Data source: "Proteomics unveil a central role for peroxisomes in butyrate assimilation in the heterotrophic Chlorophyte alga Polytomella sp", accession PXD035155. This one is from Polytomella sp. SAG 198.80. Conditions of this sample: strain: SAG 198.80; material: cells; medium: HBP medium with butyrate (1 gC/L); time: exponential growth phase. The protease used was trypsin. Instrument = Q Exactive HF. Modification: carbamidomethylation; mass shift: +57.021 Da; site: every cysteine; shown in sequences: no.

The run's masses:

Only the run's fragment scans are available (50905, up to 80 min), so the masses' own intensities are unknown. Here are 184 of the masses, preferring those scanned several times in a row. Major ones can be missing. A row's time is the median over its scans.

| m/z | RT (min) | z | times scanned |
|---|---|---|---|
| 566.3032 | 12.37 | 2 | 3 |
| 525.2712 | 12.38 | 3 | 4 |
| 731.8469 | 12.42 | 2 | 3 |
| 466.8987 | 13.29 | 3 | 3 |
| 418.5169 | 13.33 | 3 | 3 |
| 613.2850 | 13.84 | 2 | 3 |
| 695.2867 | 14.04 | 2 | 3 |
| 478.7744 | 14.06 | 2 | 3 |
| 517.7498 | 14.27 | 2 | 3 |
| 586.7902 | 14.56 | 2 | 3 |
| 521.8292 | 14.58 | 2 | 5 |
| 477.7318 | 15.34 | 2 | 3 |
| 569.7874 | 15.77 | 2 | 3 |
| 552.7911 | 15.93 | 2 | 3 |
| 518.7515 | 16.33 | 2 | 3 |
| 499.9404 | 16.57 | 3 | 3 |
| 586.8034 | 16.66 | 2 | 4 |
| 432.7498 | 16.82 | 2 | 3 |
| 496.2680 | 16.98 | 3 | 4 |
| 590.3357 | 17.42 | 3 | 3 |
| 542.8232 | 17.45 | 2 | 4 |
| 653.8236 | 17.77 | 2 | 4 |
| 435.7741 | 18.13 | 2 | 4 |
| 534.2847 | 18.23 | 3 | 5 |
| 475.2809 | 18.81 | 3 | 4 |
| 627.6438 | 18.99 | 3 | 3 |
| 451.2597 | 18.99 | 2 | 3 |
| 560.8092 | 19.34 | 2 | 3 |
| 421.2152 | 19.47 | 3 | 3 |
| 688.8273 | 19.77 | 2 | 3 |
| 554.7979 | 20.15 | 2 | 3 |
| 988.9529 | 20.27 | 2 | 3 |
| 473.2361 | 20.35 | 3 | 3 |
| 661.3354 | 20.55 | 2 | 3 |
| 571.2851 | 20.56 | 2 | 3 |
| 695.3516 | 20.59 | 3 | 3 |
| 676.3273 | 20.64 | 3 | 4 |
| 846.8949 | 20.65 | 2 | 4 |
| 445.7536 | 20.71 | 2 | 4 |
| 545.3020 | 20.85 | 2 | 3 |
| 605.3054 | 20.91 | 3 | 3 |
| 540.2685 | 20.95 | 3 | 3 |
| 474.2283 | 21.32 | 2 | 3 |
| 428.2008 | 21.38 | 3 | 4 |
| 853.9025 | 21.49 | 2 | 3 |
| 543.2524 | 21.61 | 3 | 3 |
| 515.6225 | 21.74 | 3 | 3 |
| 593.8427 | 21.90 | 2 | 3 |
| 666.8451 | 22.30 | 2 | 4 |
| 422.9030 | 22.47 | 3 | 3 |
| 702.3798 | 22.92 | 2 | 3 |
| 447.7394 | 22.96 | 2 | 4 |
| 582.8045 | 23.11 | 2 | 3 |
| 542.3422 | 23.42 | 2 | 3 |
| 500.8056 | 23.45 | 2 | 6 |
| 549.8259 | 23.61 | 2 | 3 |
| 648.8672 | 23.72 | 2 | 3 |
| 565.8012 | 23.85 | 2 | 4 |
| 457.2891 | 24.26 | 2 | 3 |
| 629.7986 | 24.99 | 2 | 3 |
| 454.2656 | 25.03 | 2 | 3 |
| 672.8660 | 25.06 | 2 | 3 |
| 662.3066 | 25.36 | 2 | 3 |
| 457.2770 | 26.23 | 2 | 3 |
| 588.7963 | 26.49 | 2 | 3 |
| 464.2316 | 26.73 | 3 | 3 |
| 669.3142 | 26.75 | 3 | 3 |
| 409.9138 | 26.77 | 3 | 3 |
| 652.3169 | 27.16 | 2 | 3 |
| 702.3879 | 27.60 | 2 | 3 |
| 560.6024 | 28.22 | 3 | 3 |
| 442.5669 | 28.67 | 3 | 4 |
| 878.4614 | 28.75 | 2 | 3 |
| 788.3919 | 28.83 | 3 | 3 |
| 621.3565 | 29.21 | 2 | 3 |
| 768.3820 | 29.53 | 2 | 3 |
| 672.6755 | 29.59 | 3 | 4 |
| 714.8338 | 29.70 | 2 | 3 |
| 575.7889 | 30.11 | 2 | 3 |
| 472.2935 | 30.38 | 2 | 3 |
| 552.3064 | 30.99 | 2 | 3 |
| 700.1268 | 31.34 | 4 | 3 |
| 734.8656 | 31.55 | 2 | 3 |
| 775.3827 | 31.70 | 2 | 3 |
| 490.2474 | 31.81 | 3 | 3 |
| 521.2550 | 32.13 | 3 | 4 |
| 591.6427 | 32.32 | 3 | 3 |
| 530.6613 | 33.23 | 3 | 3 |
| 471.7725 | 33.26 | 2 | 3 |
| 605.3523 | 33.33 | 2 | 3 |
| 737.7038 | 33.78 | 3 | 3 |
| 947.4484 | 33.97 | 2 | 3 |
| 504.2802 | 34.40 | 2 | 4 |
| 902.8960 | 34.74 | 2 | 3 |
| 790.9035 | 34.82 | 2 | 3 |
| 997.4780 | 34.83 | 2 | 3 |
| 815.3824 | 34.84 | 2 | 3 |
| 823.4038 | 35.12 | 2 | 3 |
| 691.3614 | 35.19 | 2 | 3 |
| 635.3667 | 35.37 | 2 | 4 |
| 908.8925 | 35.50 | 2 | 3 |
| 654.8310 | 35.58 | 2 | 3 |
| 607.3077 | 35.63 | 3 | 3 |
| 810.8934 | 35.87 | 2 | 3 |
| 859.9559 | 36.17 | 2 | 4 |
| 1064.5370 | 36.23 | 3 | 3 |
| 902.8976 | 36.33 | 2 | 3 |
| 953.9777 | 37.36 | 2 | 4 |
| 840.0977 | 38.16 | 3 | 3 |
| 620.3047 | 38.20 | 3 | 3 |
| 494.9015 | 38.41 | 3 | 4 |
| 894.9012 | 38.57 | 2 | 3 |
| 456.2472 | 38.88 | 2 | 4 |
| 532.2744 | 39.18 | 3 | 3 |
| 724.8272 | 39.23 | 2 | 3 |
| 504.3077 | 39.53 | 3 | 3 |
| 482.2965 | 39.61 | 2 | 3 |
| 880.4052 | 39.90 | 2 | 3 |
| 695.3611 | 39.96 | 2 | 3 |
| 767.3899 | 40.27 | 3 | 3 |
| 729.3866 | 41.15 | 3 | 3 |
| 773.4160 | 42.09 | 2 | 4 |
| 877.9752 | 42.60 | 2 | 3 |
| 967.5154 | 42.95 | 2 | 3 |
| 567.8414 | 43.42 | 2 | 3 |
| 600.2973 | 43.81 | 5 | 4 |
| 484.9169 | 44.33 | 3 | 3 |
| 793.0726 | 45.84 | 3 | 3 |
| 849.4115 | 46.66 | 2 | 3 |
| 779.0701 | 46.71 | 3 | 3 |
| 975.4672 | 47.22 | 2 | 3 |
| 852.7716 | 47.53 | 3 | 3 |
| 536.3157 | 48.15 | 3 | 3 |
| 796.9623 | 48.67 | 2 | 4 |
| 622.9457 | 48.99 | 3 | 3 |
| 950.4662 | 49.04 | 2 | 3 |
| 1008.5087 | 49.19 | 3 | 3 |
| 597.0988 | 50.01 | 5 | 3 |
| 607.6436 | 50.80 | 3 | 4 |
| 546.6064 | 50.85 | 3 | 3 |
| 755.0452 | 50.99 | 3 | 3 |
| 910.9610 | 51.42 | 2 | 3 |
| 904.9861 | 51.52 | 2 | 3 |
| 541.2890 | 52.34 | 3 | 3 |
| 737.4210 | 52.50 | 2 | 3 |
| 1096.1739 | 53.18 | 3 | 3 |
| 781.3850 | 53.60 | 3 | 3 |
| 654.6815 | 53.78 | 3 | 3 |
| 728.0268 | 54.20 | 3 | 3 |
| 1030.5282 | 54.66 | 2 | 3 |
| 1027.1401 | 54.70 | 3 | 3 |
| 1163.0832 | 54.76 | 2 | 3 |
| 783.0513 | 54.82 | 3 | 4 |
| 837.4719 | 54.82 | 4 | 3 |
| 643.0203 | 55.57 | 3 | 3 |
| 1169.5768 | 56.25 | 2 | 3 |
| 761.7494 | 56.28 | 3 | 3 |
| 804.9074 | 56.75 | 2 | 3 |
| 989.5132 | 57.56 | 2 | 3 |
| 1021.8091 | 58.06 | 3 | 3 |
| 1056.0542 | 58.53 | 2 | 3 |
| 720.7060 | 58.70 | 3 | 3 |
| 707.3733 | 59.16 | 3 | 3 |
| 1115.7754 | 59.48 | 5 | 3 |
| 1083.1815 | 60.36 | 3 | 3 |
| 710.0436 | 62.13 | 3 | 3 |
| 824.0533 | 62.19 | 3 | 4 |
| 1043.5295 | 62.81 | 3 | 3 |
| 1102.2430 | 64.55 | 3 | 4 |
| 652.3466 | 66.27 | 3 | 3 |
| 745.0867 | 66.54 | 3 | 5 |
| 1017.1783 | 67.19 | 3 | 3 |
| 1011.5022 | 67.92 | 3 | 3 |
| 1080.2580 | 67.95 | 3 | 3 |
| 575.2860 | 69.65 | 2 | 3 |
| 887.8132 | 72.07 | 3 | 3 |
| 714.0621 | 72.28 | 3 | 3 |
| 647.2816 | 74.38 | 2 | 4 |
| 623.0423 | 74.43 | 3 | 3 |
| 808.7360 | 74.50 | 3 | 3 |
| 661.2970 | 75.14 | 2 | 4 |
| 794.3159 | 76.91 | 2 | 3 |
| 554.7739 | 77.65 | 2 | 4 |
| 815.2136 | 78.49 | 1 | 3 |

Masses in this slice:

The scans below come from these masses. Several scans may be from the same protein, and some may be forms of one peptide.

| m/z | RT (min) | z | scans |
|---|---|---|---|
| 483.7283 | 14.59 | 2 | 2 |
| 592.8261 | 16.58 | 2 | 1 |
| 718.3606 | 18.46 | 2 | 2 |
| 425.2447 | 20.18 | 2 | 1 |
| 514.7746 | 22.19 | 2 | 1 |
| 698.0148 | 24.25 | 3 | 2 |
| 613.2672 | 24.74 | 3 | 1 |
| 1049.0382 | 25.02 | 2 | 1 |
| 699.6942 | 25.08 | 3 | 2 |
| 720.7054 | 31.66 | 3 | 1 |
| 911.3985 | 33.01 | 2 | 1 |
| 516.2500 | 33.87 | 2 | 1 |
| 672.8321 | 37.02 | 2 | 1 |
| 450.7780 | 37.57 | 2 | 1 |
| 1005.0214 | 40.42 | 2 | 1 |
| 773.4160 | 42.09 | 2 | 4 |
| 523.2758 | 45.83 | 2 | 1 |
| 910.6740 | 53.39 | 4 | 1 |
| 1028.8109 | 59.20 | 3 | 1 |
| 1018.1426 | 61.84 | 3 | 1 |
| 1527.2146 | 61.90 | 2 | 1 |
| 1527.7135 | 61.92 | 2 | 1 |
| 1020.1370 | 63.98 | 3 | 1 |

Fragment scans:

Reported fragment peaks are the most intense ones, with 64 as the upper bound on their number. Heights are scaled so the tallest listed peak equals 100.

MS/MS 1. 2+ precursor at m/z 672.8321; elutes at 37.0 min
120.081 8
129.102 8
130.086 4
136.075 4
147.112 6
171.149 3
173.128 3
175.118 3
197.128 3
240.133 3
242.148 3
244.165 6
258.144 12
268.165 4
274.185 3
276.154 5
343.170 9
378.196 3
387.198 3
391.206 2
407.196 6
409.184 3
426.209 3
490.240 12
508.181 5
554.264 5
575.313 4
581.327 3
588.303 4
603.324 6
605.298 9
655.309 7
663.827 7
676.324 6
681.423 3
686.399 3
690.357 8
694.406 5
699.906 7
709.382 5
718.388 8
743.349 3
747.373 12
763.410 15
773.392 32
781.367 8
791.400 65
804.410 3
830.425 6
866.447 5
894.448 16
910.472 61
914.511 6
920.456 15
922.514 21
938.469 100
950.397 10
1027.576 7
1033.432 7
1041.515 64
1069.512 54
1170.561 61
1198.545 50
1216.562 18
Annotation: y1 = 147.112; y2 = 276.154; y3 = 407.196; y4 = 554.264; y5 = 655.309; b3 = 343.170; b4 = 490.240; b5 = 603.324; b6 = 690.357; b7 = 791.400; b8 = 938.469; b9 = 1069.512; b10 = 1198.545; y1-18 = 129.102; y1-17 = 130.086; y2-18 = 258.144; b7-18 = 773.392; b7-18(2+) = 387.198; b8-18 = 920.456; a7 = 763.410; a8 = 910.472; a9 = 1041.515; a10 = 1170.561; parent-18(2+) = 663.827; Imm-F = 120.081
Likeliest peptide: RADFLSTFMEK
Match probability: 99%
Not ruled out: -
From: superoxide dismutase (PPAR00522_LOCUS19972, A0A7S0VK88, Polytomella parva)

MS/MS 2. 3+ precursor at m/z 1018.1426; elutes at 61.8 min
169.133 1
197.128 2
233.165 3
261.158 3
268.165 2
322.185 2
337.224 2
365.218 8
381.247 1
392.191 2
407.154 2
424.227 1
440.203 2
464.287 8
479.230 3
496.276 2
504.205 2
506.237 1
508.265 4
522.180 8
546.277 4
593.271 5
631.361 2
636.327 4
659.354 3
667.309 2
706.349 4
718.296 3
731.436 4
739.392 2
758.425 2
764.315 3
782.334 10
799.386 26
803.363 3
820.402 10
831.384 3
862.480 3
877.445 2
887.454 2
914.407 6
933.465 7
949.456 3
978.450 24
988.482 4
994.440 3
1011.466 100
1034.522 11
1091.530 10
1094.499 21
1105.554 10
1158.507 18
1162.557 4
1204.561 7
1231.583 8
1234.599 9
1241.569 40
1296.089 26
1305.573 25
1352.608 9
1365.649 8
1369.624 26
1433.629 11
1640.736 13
Annotation: y2 = 322.185; y3 = 508.265; y4 = 636.327; y5 = 799.386; y6 = 914.407; y7 = 1011.466; y7(2+) = 506.237; y8 = 1158.507; y9 = 1305.573; y10 = 1433.629; b2 = 261.158; b3 = 424.227; b5 = 667.309; b6 = 782.334; b8 = 978.450; b9 = 1091.530; b10 = 1162.557; y7-17 = 994.440; y8-64 = 1094.499; y9-64 = 1241.569; y10-64 = 1369.624; y13-64 = 1640.736; b6-18 = 764.315; b11-18 = 1231.583; a2 = 233.165; int. PV-28 = 169.133; int. PV = 197.128; int. PVIA = 381.247; int. YDQ = 407.154; int. PDYQ = 504.205; int. YDQD = 522.180
Likeliest peptide: FIYDQDPVIASVGDVQFM(+15.99)PDYQWFR
Match probability: 99%
Not ruled out: -
From: mitochondrial processing peptidase (PPAR00522_LOCUS13793, A0A7S0V6E6, Polytomella parva)

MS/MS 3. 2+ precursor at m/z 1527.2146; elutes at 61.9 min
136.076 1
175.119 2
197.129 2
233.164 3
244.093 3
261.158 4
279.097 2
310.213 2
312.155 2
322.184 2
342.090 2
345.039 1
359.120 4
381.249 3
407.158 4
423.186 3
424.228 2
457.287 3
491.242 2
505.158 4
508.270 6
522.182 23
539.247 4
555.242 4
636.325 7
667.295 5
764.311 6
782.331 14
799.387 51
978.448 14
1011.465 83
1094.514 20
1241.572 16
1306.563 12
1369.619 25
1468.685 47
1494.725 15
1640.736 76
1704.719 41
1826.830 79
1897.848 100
Annotation: y1 = 175.119; y2 = 322.184; y3 = 508.270; y4 = 636.325; y5 = 799.387; y7 = 1011.465; y13 = 1704.719; b2 = 261.158; b3 = 424.228; b4 = 539.247; b6 = 782.331; b8 = 978.448; y3-17 = 491.242; y9-64 = 1241.572; y10-64 = 1369.619; y11-64 = 1468.685; y13-64 = 1640.736; y15-64 = 1826.830; b6-18 = 764.311; a2 = 233.164; int. PVI = 310.213; int. DPV = 312.155; int. DQD = 359.120; int. PVIA = 381.249; int. YDQ = 407.158; int. YDQD = 522.182; Imm-Y = 136.076
Likeliest peptide: FIYDQDPVIASVGDVQFM(+15.99)PDYQWFR picked at isotope +1
Match probability: 99%
Not ruled out: -
From: mitochondrial processing peptidase (PPAR00522_LOCUS13793, A0A7S0V6E6, Polytomella parva)

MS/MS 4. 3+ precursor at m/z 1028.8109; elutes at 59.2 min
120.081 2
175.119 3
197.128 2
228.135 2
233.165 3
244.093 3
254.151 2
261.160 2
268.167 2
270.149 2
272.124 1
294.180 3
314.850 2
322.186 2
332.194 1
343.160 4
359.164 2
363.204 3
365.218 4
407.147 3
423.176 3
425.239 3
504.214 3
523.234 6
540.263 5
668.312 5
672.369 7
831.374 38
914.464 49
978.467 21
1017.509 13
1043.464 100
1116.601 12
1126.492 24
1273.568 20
Annotation: y1 = 175.119; y2 = 322.186; y3 = 540.263; y4 = 668.312; y5 = 831.374; y7 = 1043.464; y21(2+) = 1273.568; b2 = 261.160; b8 = 978.467; y3-17 = 523.234; y8-64 = 1126.492; a2 = 233.165; int. PV = 197.128; int. VQ = 228.135; int. DQ = 244.093; int. VGD = 272.124; int. DVQ = 343.160; int. DPVI = 425.239; Imm-F = 120.081
Likeliest peptide: FIYDQDPVIASVGDVQFM(+15.99)PDYQW(+31.99)FR
Match probability: 40%
Not ruled out: something else - 60%
From: mitochondrial processing peptidase (PPAR00522_LOCUS13793, A0A7S0V6E6, Polytomella parva), if the peptide is right

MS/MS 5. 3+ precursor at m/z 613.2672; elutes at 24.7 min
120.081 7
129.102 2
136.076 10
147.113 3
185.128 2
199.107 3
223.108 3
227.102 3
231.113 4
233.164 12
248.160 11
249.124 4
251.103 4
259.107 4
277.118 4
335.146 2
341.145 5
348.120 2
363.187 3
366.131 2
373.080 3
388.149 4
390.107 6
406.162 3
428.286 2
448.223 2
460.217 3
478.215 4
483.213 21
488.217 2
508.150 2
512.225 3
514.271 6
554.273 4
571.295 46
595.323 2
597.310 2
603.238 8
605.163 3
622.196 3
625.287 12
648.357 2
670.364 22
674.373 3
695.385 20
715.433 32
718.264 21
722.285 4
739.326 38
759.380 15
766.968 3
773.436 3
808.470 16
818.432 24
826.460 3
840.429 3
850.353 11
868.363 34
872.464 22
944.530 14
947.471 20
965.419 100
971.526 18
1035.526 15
Annotation: y1 = 147.113; y2 = 248.160; y6 = 759.380; y7 = 872.464; y8 = 1035.526; b3 = 390.107; y1-18 = 129.102; y5-17 = 595.323; y6-64 = 695.385; y7-64 = 808.470; y8-64 = 971.526; b3-17 = 373.080; b5-18 = 622.196; Imm-Y = 136.076
Likeliest peptide: CNDYSYYIM(+15.99)NHLTK
Match probability: 90%
Not ruled out: -
From: mitochondrial processing peptidase (PPAR00522_LOCUS13793, A0A7S0V6E6, Polytomella parva)
Likely also present: FLPENFDDTK [z=2] - y3 = 363.187; y4 = 478.215; y6 = 739.326; y7 = 868.363; y8 = 965.419

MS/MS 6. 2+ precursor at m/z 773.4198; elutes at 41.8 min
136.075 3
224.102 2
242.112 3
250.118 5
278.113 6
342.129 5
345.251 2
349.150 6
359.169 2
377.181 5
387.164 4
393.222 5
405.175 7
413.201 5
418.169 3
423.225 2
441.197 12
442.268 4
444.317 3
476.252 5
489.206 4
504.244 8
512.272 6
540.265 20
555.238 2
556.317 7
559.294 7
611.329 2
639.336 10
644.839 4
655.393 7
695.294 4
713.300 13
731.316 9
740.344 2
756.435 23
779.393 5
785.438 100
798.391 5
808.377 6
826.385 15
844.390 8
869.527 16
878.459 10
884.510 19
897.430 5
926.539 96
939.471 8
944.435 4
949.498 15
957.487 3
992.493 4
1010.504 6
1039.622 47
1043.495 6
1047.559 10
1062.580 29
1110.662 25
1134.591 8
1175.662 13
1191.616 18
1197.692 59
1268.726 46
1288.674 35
Annotation: y5 = 556.317; y6 = 655.393; y7 = 756.435; y8 = 869.527; y9 = 926.539; y10 = 1039.622; y11 = 1110.662; y12 = 1197.692; y13 = 1268.726; b2 = 278.113; b3 = 349.150; b4-18 = 418.169; b5-18 = 489.206; a2 = 250.118; Imm-Y = 136.075
Likeliest peptide: NYASALGLTVNPLGR
Match probability: 99%
Not ruled out: -
From: Uncharacterized protein (PPAR00522_LOCUS11476, A0A7S0UXZ8, Polytomella parva)
Likely also present: ANGQILAVNEIFEK [z=2] - y3 = 423.225; y6 = 779.393; y7 = 878.459; y8 = 949.498; y9 = 1062.580; y10 = 1175.662

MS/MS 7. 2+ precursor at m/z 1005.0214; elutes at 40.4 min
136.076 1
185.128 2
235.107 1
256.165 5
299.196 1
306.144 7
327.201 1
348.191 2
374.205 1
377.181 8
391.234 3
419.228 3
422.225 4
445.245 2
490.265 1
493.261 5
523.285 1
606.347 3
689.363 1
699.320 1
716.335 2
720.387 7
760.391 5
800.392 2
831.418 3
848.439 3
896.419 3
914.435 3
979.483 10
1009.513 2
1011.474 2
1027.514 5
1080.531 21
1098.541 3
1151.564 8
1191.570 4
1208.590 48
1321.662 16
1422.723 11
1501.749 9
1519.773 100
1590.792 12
Annotation: y4 = 422.225; y5 = 493.261; y6 = 606.347; y7 = 720.387; y8 = 848.439; y9 = 979.483; y10 = 1080.531; y11 = 1151.564; y12 = 1208.590; y13 = 1321.662; y14 = 1422.723; y15 = 1519.773; y15(2+) = 760.391; b2 = 185.128; b3 = 256.165; b4 = 419.228; b5 = 490.265; y8-17 = 831.418; y12-17 = 1191.570; a4 = 391.234; int. AY = 235.107; int. AAY = 306.144; int. AAYA = 377.181; Imm-Y = 136.076
Likeliest peptide: IAAYAPTLGATMQNIASSTK
Match probability: 99%
Not ruled out: -
From: Uncharacterized protein (PPAR00522_LOCUS11476, A0A7S0UXZ8, Polytomella parva)

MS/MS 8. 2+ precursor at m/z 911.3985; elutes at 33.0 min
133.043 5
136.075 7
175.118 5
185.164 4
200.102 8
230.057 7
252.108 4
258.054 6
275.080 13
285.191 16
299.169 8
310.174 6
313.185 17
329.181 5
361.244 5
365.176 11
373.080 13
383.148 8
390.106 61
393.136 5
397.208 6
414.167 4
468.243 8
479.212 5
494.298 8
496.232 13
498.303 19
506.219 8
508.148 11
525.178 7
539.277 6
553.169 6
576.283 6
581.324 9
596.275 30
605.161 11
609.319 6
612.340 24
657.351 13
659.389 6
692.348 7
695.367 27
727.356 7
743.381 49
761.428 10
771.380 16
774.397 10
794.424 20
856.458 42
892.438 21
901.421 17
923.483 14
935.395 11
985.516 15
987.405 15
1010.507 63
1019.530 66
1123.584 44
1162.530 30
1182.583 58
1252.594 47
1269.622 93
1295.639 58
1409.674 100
Against scan 5, the neutral mass is about 16.00 Da lighter. Shared peaks include that scan's b3. Shifted by that mass: that scan's y6 to 743.381, y7 to 856.458, y8 to 1019.530.
Annotation: y3 = 361.244; y4 = 498.303; y5 = 612.340; y6 = 743.381; y7 = 856.458; y8 = 1019.530; y9 = 1182.583; y10 = 1269.622; b2 = 275.080; b3 = 390.106; b4 = 553.169; y10-17 = 1252.594; b2-17 = 258.054; b3-17 = 373.080; a1 = 133.043; a4 = 525.178; int. NH = 252.108; int. MNH = 383.148; int. NDY = 393.136; int. YSY = 414.167; int. IMNH = 496.232; Imm-Y = 136.075
Likeliest peptide: CNDYSYYIMNHLTK
Match probability: 99%
Not ruled out: -
From: mitochondrial processing peptidase (PPAR00522_LOCUS13793, A0A7S0V6E6, Polytomella parva)
Likely also present: AGAIVNGDISEVNLASYK [z=2] - b3 = 200.102; y2 = 310.174; b4 = 313.185; y3 = 397.208; y4 = 468.243; y5 = 581.324; y6 = 695.367; y8 = 923.483; y9 = 1010.507; y12 = 1295.639

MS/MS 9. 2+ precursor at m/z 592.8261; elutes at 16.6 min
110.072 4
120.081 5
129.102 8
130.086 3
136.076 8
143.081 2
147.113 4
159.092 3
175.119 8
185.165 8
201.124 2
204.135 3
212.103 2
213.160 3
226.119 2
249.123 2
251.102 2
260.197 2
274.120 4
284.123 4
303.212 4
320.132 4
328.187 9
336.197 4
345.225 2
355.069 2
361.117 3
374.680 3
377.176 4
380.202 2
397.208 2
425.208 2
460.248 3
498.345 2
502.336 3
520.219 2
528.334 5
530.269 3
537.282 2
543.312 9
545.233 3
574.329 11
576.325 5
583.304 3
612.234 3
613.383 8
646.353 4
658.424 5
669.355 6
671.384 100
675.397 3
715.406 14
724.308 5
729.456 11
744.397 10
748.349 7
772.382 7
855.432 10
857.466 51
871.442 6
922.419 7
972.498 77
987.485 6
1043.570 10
Annotation: y1 = 175.119; y2 = 303.212; y5 = 574.329; y6 = 671.384; y6(2+) = 336.197; y7 = 857.466; y8 = 972.498; b2 = 213.160; b3 = 328.187; a2 = 185.165; int. AA = 143.081; Imm-W = 159.092
Likeliest peptide: LVDWPAAEKR
Match probability: 99%
Not ruled out: -
From: superoxide dismutase (PPAR00522_LOCUS19972, A0A7S0VK88, Polytomella parva)

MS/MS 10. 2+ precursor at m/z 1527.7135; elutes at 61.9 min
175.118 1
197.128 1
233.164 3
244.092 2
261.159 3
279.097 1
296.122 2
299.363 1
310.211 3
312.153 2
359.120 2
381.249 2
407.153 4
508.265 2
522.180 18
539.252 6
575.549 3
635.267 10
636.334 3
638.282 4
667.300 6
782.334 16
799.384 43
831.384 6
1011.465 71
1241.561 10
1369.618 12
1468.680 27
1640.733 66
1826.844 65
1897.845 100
Annotation: y1 = 175.118; y3 = 508.265; y5 = 799.384; y7 = 1011.465; b2 = 261.159; b4 = 539.252; b5 = 667.300; b6 = 782.334; y13-64 = 1640.733; y15-64 = 1826.844; a2 = 233.164; int. PVI = 310.211; int. DPV = 312.153; int. DQD = 359.120; int. PVIA = 381.249; int. YDQ = 407.153; int. YDQD = 522.180
Likeliest peptide: FIYDQDPVIASVGDVQFM(+15.99)PDYQWFR picked at isotope +2
Match probability: 85%
Not ruled out: something else - 15%
From: mitochondrial processing peptidase (PPAR00522_LOCUS13793, A0A7S0V6E6, Polytomella parva)

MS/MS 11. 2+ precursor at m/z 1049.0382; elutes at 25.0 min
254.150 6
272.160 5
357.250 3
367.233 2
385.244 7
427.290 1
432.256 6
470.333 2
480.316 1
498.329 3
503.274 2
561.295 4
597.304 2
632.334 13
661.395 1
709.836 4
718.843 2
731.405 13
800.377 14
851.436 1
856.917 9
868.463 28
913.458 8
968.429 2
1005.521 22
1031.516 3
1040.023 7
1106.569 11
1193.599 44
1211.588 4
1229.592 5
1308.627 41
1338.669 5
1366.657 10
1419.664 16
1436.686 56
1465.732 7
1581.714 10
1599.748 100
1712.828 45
Annotation: y4 = 432.256; y5 = 561.295; y6 = 632.334; y7 = 731.405; y8 = 868.463; y9 = 1005.521; y10 = 1106.569; y11 = 1193.599; y11(2+) = 597.304; y12 = 1308.627; y13 = 1436.686; y13(2+) = 718.843; y14 = 1599.748; y14(2+) = 800.377; y15 = 1712.828; y15(2+) = 856.917; y16(2+) = 913.458; b3 = 272.160; b4 = 385.244; b5 = 498.329; b6 = 661.395; b13 = 1465.732; y8-17 = 851.436; y13-17 = 1419.664; y13-18(2+) = 709.836; b3-18 = 254.150; b4-18 = 367.233; b5-18 = 480.316; a4 = 357.250; a5 = 470.333; int. SLLL = 427.290
Likeliest peptide: ASLLLYQDSTHHVAESIGR
Match probability: 99%
Not ruled out: -
From: mitochondrial processing peptidase (PPAR00522_LOCUS13793, A0A7S0V6E6, Polytomella parva)

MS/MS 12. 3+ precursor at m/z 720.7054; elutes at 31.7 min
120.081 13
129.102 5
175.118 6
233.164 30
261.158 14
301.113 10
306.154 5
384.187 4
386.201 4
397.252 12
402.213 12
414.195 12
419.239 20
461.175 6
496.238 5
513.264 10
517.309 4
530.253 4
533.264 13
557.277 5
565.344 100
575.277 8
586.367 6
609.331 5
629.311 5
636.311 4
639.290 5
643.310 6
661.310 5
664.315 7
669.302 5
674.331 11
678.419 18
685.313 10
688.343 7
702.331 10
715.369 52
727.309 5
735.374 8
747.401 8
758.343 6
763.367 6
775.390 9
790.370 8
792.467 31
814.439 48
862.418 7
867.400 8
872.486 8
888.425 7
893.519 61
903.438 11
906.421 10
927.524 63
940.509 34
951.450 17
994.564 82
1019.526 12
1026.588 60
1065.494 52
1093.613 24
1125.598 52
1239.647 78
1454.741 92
Annotation: y3 = 397.252; y5 = 565.344; y6 = 678.419; y7 = 792.467; y8 = 893.519; y9 = 994.564; y10 = 1125.598; y11 = 1239.647; y13 = 1454.741; b2 = 261.158; y1-18 = 129.102; b6-18 = 575.277; b8-18 = 775.390; a2 = 233.164; int. PAH = 306.154; int. LPAH = 419.239; Imm-F = 120.081
Likeliest peptide: IFTGSSLSQNMTTNLPAHIK
Match probability: 99%
Not ruled out: -
From: NADH-ubiquinone oxidoreductase chain 5 (nad5, Q8LYV9, Polytomella parva)

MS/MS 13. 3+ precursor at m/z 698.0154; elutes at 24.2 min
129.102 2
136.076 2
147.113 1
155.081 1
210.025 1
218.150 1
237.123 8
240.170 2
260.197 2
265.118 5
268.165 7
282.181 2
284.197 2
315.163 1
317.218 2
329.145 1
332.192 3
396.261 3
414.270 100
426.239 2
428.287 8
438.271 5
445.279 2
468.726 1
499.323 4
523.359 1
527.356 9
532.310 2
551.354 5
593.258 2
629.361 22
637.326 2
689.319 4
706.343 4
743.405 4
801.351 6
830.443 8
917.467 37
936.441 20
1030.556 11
Annotation: y1 = 147.113; y3 = 332.192; y4 = 445.279; y5 = 532.310; y6 = 629.361; y7 = 743.405; y8 = 830.443; y9 = 917.467; y10 = 1030.556; b2 = 265.118; b5 = 593.258; b6 = 706.343; y1-18 = 129.102; y3-17 = 315.163; b6-17 = 689.319; a2 = 237.123; int. VDN = 329.145; int. PSLQ = 426.239; Imm-Y = 136.076
Likeliest peptide: TYVDNLNNQISSNPSLQGK
Match probability: 99%
Not ruled out: -
From: superoxide dismutase (PPAR00522_LOCUS19972, A0A7S0VK88, Polytomella parva)

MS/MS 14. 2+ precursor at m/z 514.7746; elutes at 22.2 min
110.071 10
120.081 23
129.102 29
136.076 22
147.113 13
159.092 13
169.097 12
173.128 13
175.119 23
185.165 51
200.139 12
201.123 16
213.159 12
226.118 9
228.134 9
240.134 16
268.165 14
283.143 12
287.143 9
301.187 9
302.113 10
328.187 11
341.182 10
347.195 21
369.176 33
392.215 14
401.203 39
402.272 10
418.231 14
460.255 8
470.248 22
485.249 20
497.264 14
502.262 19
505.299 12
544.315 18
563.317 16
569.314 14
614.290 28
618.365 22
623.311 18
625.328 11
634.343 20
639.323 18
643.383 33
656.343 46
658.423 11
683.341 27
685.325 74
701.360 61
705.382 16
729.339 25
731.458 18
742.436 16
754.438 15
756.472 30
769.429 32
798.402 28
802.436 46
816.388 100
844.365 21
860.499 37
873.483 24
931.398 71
Relative to scan 9, this peptide measures about 156.10 Da lighter. Shared peaks include that scan's b2 and b3. Shifted by that mass: scan 9's y2 to 147.113 (y1 here), y5 to 418.231 (y4 here), y7 to 701.360 (y6 here), y8 to 816.388 (y7 here).
Annotation: y1 = 147.113; y3 = 347.195; y4 = 418.231; y6 = 701.360; y7 = 816.388; b2 = 213.159; b3 = 328.187; y1-18 = 129.102; y4-17 = 401.203; a2 = 185.165; int. PAA = 240.134; int. PAAE = 369.176; Imm-W = 159.092
Likeliest peptide: LVDWPAAEK
Match probability: 95%
Not ruled out: -
From: superoxide dismutase (PPAR00522_LOCUS19972, A0A7S0VK88, Polytomella parva)

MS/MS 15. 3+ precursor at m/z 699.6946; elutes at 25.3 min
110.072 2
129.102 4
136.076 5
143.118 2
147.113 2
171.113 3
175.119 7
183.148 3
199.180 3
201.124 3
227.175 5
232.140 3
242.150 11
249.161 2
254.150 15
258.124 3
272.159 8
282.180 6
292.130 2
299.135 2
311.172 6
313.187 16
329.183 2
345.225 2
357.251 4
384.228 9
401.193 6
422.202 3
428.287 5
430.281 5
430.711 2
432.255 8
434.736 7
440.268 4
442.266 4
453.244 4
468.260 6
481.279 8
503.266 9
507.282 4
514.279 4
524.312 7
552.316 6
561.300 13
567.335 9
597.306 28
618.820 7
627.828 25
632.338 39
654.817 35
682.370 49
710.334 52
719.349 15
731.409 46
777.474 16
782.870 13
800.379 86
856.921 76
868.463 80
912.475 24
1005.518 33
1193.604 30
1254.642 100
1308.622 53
The same neutral mass as scan 11, in a different charge state and at about the same time. Recurring here: scan 11's y7, y8, y9, y11, y11(2+), y12, y14(2+) and y15(2+).
Annotation: y1 = 175.119; y2 = 232.140; y3 = 345.225; y4 = 432.255; y5 = 561.300; y6 = 632.338; y7 = 731.409; y8 = 868.463; y8(2+) = 434.736; y9 = 1005.518; y9(2+) = 503.266; y11 = 1193.604; y11(2+) = 597.306; y12 = 1308.622; y12(2+) = 654.817; y14(2+) = 800.379; y15(2+) = 856.921; b3 = 272.159; y13-17(2+) = 710.334; b3-18 = 254.150; int. VA-28 = 143.118; int. VA = 171.113; int. LL-28 = 199.180; int. SL = 201.124; int. LL = 227.175; int. YQ = 292.130; Imm-H = 110.072; Imm-Y = 136.076
Likeliest peptide: ASLLLYQDSTHHVAESIGR
Match probability: 99%
Not ruled out: -
From: mitochondrial processing peptidase (PPAR00522_LOCUS13793, A0A7S0V6E6, Polytomella parva)

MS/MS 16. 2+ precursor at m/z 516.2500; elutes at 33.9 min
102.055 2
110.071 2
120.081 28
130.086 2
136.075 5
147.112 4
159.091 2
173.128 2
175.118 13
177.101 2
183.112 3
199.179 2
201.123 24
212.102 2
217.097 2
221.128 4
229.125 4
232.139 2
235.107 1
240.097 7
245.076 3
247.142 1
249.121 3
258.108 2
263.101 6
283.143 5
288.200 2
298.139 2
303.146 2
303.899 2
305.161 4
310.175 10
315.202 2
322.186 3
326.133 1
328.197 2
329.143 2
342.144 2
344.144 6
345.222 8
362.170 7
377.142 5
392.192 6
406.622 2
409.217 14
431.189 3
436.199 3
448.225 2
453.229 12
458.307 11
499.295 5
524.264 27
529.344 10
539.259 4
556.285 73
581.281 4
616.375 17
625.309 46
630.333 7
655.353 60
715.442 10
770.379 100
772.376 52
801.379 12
Annotation: y1 = 175.118; y3 = 409.217; y4 = 556.285; y5 = 655.353; y6 = 770.379; b4 = 377.142; y3-17 = 392.192; y4-17 = 539.259; int. YA = 235.107; int. VF = 247.142; int. FD = 263.101; int. FDV = 362.170; Imm-F = 120.081; Imm-Y = 136.075
Likeliest peptide: GGFDVFYAR
Match probability: 99%
Not ruled out: -
From: NADH-ubiquinone oxidoreductase chain 5 (nad5, Q8LYV9, Polytomella parva)

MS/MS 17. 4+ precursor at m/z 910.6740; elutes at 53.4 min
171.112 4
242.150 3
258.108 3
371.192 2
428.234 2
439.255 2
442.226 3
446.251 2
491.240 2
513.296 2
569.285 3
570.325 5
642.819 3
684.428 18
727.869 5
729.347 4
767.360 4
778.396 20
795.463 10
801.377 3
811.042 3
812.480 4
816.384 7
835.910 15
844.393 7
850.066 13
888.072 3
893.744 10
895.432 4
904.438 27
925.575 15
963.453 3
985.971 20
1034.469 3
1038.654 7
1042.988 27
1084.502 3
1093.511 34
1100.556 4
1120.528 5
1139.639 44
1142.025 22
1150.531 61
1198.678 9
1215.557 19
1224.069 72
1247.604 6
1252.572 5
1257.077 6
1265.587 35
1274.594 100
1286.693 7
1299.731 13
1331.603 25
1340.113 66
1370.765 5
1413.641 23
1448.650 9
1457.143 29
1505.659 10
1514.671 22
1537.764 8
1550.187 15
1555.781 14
Annotation: y3 = 446.251; y8(2+) = 491.240; y10(2+) = 569.285; y11(2+) = 642.819; y13(2+) = 727.869; y14 = 1555.781; y14(2+) = 778.396; y15(2+) = 835.910; y16(2+) = 904.438; y17(2+) = 985.971; y18(2+) = 1042.988; y19(2+) = 1093.511; y19(3+) = 729.347; y20(2+) = 1150.531; y20(3+) = 767.360; y21(2+) = 1224.069; y21(3+) = 816.384; y22(2+) = 1274.594; y22(3+) = 850.066; y23(2+) = 1340.113; y23(3+) = 893.744; y24(2+) = 1413.641; y26(2+) = 1514.671; y27(2+) = 1550.187; b2 = 171.112; b3 = 242.150; b4 = 371.192; y3-18 = 428.234; y7-17 = 801.377; y8-18 = 963.453; y10-17 = 1120.528; y14-18 = 1537.764; y16-18(2+) = 895.432; y18-17(2+) = 1034.469; y19-18(2+) = 1084.502; y20-17(2+) = 1142.025; y21-17(2+) = 1215.557; y22-18(2+) = 1265.587; y23-17(2+) = 1331.603; y25-17(2+) = 1448.650; y26-18(2+) = 1505.659; int. AEG = 258.108
Likeliest peptide: VAAEGLADSFMTFNTNYHDTGLFGVYGVTDRDR
Match probability: 99%
Not ruled out: -
From: mitochondrial processing peptidase (PPAR00522_LOCUS13793, A0A7S0V6E6, Polytomella parva)

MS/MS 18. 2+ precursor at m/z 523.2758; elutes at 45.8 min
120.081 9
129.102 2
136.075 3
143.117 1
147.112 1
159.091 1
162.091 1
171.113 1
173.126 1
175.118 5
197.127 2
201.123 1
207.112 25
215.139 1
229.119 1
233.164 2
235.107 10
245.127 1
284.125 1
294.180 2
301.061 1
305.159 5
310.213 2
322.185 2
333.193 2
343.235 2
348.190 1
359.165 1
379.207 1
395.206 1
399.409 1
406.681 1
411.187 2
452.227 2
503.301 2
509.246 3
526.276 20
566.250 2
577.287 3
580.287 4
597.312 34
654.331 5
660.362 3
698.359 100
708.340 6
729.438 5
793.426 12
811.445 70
Annotation: y1 = 175.118; y2 = 322.185; y4 = 526.276; y5 = 597.312; y6 = 698.359; y7 = 811.445; b2 = 235.107; b3 = 348.190; y2-17 = 305.159; y3-17 = 452.227; y4-17 = 509.246; y5-17 = 580.287; y7-18 = 793.426; a2 = 207.112; int. LT-18 = 197.127; int. LT = 215.139; Imm-F = 120.081
Likeliest peptide: SFLTAGFFR
Match probability: 99%
Not ruled out: -
From: PH domain-containing protein (PPAR00522_LOCUS9762, A0A7S0UZ79, Polytomella parva)

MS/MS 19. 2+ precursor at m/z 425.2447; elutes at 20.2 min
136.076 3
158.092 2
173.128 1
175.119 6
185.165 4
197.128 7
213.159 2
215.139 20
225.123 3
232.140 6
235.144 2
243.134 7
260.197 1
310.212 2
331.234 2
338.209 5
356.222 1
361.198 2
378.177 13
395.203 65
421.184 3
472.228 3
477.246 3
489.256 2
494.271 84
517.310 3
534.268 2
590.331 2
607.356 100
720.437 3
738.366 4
Annotation: y1 = 175.119; y2 = 232.140; y3 = 395.203; y4 = 494.271; y5 = 607.356; y6 = 720.437; b2 = 243.134; y1-17 = 158.092; y3-17 = 378.177; y4-17 = 477.246; y5-17 = 590.331; b2-18 = 225.123; b3-18 = 338.209; a2 = 215.139; int. LV-28 = 185.165; int. LV = 213.159; Imm-Y = 136.076
Likeliest peptide: ELLVYGR
Match probability: 99%
Not ruled out: -
From: mitochondrial processing peptidase (PPAR00522_LOCUS13793, A0A7S0V6E6, Polytomella parva)

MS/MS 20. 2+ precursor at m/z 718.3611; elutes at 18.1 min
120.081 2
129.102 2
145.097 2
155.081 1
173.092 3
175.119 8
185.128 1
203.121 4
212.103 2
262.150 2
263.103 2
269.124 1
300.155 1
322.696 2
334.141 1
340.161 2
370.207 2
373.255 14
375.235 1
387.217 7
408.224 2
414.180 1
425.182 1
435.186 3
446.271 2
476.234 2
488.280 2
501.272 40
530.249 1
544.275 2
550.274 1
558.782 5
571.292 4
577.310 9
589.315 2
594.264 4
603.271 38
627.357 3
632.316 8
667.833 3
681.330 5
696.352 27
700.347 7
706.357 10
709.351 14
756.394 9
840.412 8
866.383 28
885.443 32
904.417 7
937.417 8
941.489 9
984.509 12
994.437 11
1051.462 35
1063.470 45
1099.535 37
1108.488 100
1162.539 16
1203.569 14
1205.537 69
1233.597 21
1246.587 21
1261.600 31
Annotation: y1 = 175.119; y3 = 373.255; y4 = 488.280; y6(2+) = 387.217; y8(2+) = 501.272; y9(2+) = 558.782; y10(2+) = 632.316; y11(2+) = 667.833; b2 = 173.092; b4 = 435.186; b9 = 1063.470; b10 = 1162.539; b11 = 1261.600; y5-17 = 627.357; y6-17 = 756.394; y7-17 = 885.443; y8-17 = 984.509; y9-17 = 1099.535; y9-17(2+) = 550.274; b2-18 = 155.081; a2 = 145.097; parent-18(2+) = 709.351; int. FD = 263.103; int. AFD = 334.141; Imm-F = 120.081
Likeliest peptide: TAFDVEERDVVR
Match probability: 99%
Not ruled out: -
From: mitochondrial processing peptidase (PPAR00522_LOCUS13793, A0A7S0V6E6, Polytomella parva)

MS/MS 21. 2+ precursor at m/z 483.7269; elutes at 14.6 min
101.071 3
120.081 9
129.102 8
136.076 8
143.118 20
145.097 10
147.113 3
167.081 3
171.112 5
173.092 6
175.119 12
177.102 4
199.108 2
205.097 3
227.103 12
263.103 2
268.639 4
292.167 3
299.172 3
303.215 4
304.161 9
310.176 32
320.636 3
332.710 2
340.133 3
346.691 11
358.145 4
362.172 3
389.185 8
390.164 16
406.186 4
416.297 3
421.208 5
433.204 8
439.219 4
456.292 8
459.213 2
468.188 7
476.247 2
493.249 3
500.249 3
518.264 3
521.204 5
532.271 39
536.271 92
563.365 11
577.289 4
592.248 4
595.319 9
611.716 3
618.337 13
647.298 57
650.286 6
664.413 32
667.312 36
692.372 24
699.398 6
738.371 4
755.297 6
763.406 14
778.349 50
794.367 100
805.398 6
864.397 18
Annotation: y1 = 175.119; y2 = 304.161; y3 = 433.204; y4 = 532.271; y5 = 647.298; y6 = 794.367; b2 = 173.092; a2 = 145.097; a3 = 292.167; int. FDV = 362.172; Imm-F = 120.081
Likeliest peptide: TAFDVEER
Match probability: 99%
Not ruled out: -
From: mitochondrial processing peptidase (PPAR00522_LOCUS13793, A0A7S0V6E6, Polytomella parva)

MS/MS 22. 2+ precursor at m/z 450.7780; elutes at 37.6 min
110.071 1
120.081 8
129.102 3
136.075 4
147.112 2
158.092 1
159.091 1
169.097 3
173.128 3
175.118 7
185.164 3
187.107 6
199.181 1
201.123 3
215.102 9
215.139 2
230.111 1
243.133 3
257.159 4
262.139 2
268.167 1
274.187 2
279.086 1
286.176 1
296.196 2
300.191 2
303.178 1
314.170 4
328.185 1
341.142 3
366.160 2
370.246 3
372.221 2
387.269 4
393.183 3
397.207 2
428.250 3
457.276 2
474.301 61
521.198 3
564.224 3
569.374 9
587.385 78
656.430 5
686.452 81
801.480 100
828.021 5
Annotation: y1 = 175.118; y2 = 274.187; y3 = 387.269; y4 = 474.301; y5 = 587.385; y6 = 686.452; y7 = 801.480; b2 = 215.102; b3 = 314.170; y1-17 = 158.092; y2-17 = 257.159; y3-17 = 370.246; y4-17 = 457.276; y5-18 = 569.374; a2 = 187.107; a3 = 286.176; int. LS-28 = 173.128; int. LS = 201.123; int. VLS = 300.191; int. DVL = 328.185
Likeliest peptide: VDVLSLVR
Match probability: 99%
Not ruled out: -
From: Uncharacterized protein (PPAR00522_LOCUS11476, A0A7S0UXZ8, Polytomella parva)

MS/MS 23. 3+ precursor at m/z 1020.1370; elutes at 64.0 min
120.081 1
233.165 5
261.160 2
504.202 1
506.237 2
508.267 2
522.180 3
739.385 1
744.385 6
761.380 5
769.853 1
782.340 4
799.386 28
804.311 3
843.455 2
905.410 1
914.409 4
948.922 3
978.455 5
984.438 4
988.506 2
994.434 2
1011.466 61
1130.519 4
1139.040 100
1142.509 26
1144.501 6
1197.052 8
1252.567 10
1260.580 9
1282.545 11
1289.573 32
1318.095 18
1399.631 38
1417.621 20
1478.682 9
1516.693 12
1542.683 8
Relative to scan 2, this peptide measures about 5.98 Da heavier. Shared peaks include that scan's b2, b6, b8, y3, y5, y6, y7 and y7(2+).
Annotation: y3 = 508.267; y5 = 799.386; y6 = 914.409; y7 = 1011.466; y7(2+) = 506.237; y8 = 1142.509; y9 = 1289.573; y10 = 1417.621; y11 = 1516.693; y14(2+) = 905.410; y15(2+) = 948.922; y16(2+) = 984.438; y19(2+) = 1139.040; y21(2+) = 1260.580; y22(2+) = 1318.095; y23(2+) = 1399.631; b2 = 261.160; b6 = 782.340; b8 = 978.455; y7-17 = 994.434; y19-17(2+) = 1130.519; a2 = 233.165; int. YDQD = 522.180; Imm-F = 120.081
Likeliest peptide: FIYDQDPVIASVGDVQFMPDYQWFR and a sodium ion in place of a proton (+21.982 Da), position not fixed by the fragments
Match probability: 90%
Not ruled out: -
From: mitochondrial processing peptidase (PPAR00522_LOCUS13793, A0A7S0V6E6, Polytomella parva)

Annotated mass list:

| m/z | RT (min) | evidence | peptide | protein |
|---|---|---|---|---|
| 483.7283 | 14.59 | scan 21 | TAFDVEER | mitochondrial processing peptidase (A0A7S0V6E6) |
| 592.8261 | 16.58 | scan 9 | LVDWPAAEKR | superoxide dismutase (A0A7S0VK88) |
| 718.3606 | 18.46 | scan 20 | TAFDVEERDVVR | mitochondrial processing peptidase (A0A7S0V6E6) |
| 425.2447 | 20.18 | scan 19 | ELLVYGR | mitochondrial processing peptidase (A0A7S0V6E6) |
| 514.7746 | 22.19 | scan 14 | LVDWPAAEK | superoxide dismutase (A0A7S0VK88) |
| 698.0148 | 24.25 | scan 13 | TYVDNLNNQISSNPSLQGK | superoxide dismutase (A0A7S0VK88) |
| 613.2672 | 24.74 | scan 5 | CNDYSYYIM(+15.99)NHLTK | mitochondrial processing peptidase (A0A7S0V6E6) |
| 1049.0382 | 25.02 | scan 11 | ASLLLYQDSTHHVAESIGR | mitochondrial processing peptidase (A0A7S0V6E6) |
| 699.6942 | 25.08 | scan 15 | ASLLLYQDSTHHVAESIGR | mitochondrial processing peptidase (A0A7S0V6E6) |
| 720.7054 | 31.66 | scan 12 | IFTGSSLSQNMTTNLPAHIK | nad5 |
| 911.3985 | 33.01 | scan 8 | CNDYSYYIMNHLTK | mitochondrial processing peptidase (A0A7S0V6E6) |
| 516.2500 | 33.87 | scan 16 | GGFDVFYAR | nad5 |
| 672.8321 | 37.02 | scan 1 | RADFLSTFMEK | superoxide dismutase (A0A7S0VK88) |
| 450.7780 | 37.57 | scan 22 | VDVLSLVR | Uncharacterized protein (A0A7S0UXZ8) |
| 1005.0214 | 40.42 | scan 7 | IAAYAPTLGATMQNIASSTK | Uncharacterized protein (A0A7S0UXZ8) |
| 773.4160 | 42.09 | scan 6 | NYASALGLTVNPLGR | Uncharacterized protein (A0A7S0UXZ8) |
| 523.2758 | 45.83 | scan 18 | SFLTAGFFR | PH domain-containing protein (A0A7S0UZ79) |
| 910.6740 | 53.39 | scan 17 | VAAEGLADSFMTFNTNYHDTGLFGVYGVTDRDR | mitochondrial processing peptidase (A0A7S0V6E6) |
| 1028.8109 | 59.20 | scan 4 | FIYDQDPVIASVGDVQFM(+15.99)PDYQW(+31.99)FR (only a guess) | mitochondrial processing peptidase (A0A7S0V6E6), if the peptide is right |
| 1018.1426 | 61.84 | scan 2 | FIYDQDPVIASVGDVQFM(+15.99)PDYQWFR | mitochondrial processing peptidase (A0A7S0V6E6) |
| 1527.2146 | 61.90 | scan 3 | FIYDQDPVIASVGDVQFM(+15.99)PDYQWFR picked at isotope +1 | mitochondrial processing peptidase (A0A7S0V6E6) |
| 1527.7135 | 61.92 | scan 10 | FIYDQDPVIASVGDVQFM(+15.99)PDYQWFR picked at isotope +2 | mitochondrial processing peptidase (A0A7S0V6E6) |
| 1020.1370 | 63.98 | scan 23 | FIYDQDPVIASVGDVQFMPDYQWFR plus a sodium ion in place of a proton (+21.982 Da), site not determined | mitochondrial processing peptidase (A0A7S0V6E6) |

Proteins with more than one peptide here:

- Scans 1, 9, 13 and 14: 4 peptides of superoxide dismutase (PPAR00522_LOCUS19972, A0A7S0VK88, Polytomella parva). These scans cover residues 106-124 and 249-269 of its 281 residues.
- Scans 2, 3, 5, 8, 10, 11, 15, 17, 19, 20, 21 and 23: 7 peptides of mitochondrial processing peptidase (PPAR00522_LOCUS13793, A0A7S0V6E6, Polytomella parva). These scans cover residues 346-404, 411-436 and 462-486 of its 494 residues. Scan 4 may belong here too.
- Scans 6, 7 and 22: 3 peptides of Uncharacterized protein (PPAR00522_LOCUS11476, A0A7S0UXZ8, Polytomella parva). These scans cover residues 376-418 of its 835 residues.
- Scans 12 and 16: 2 peptides of NADH-ubiquinone oxidoreductase chain 5 (nad5, Q8LYV9, Polytomella parva). These scans cover residues 444-463 and 496-504 of its 529 residues.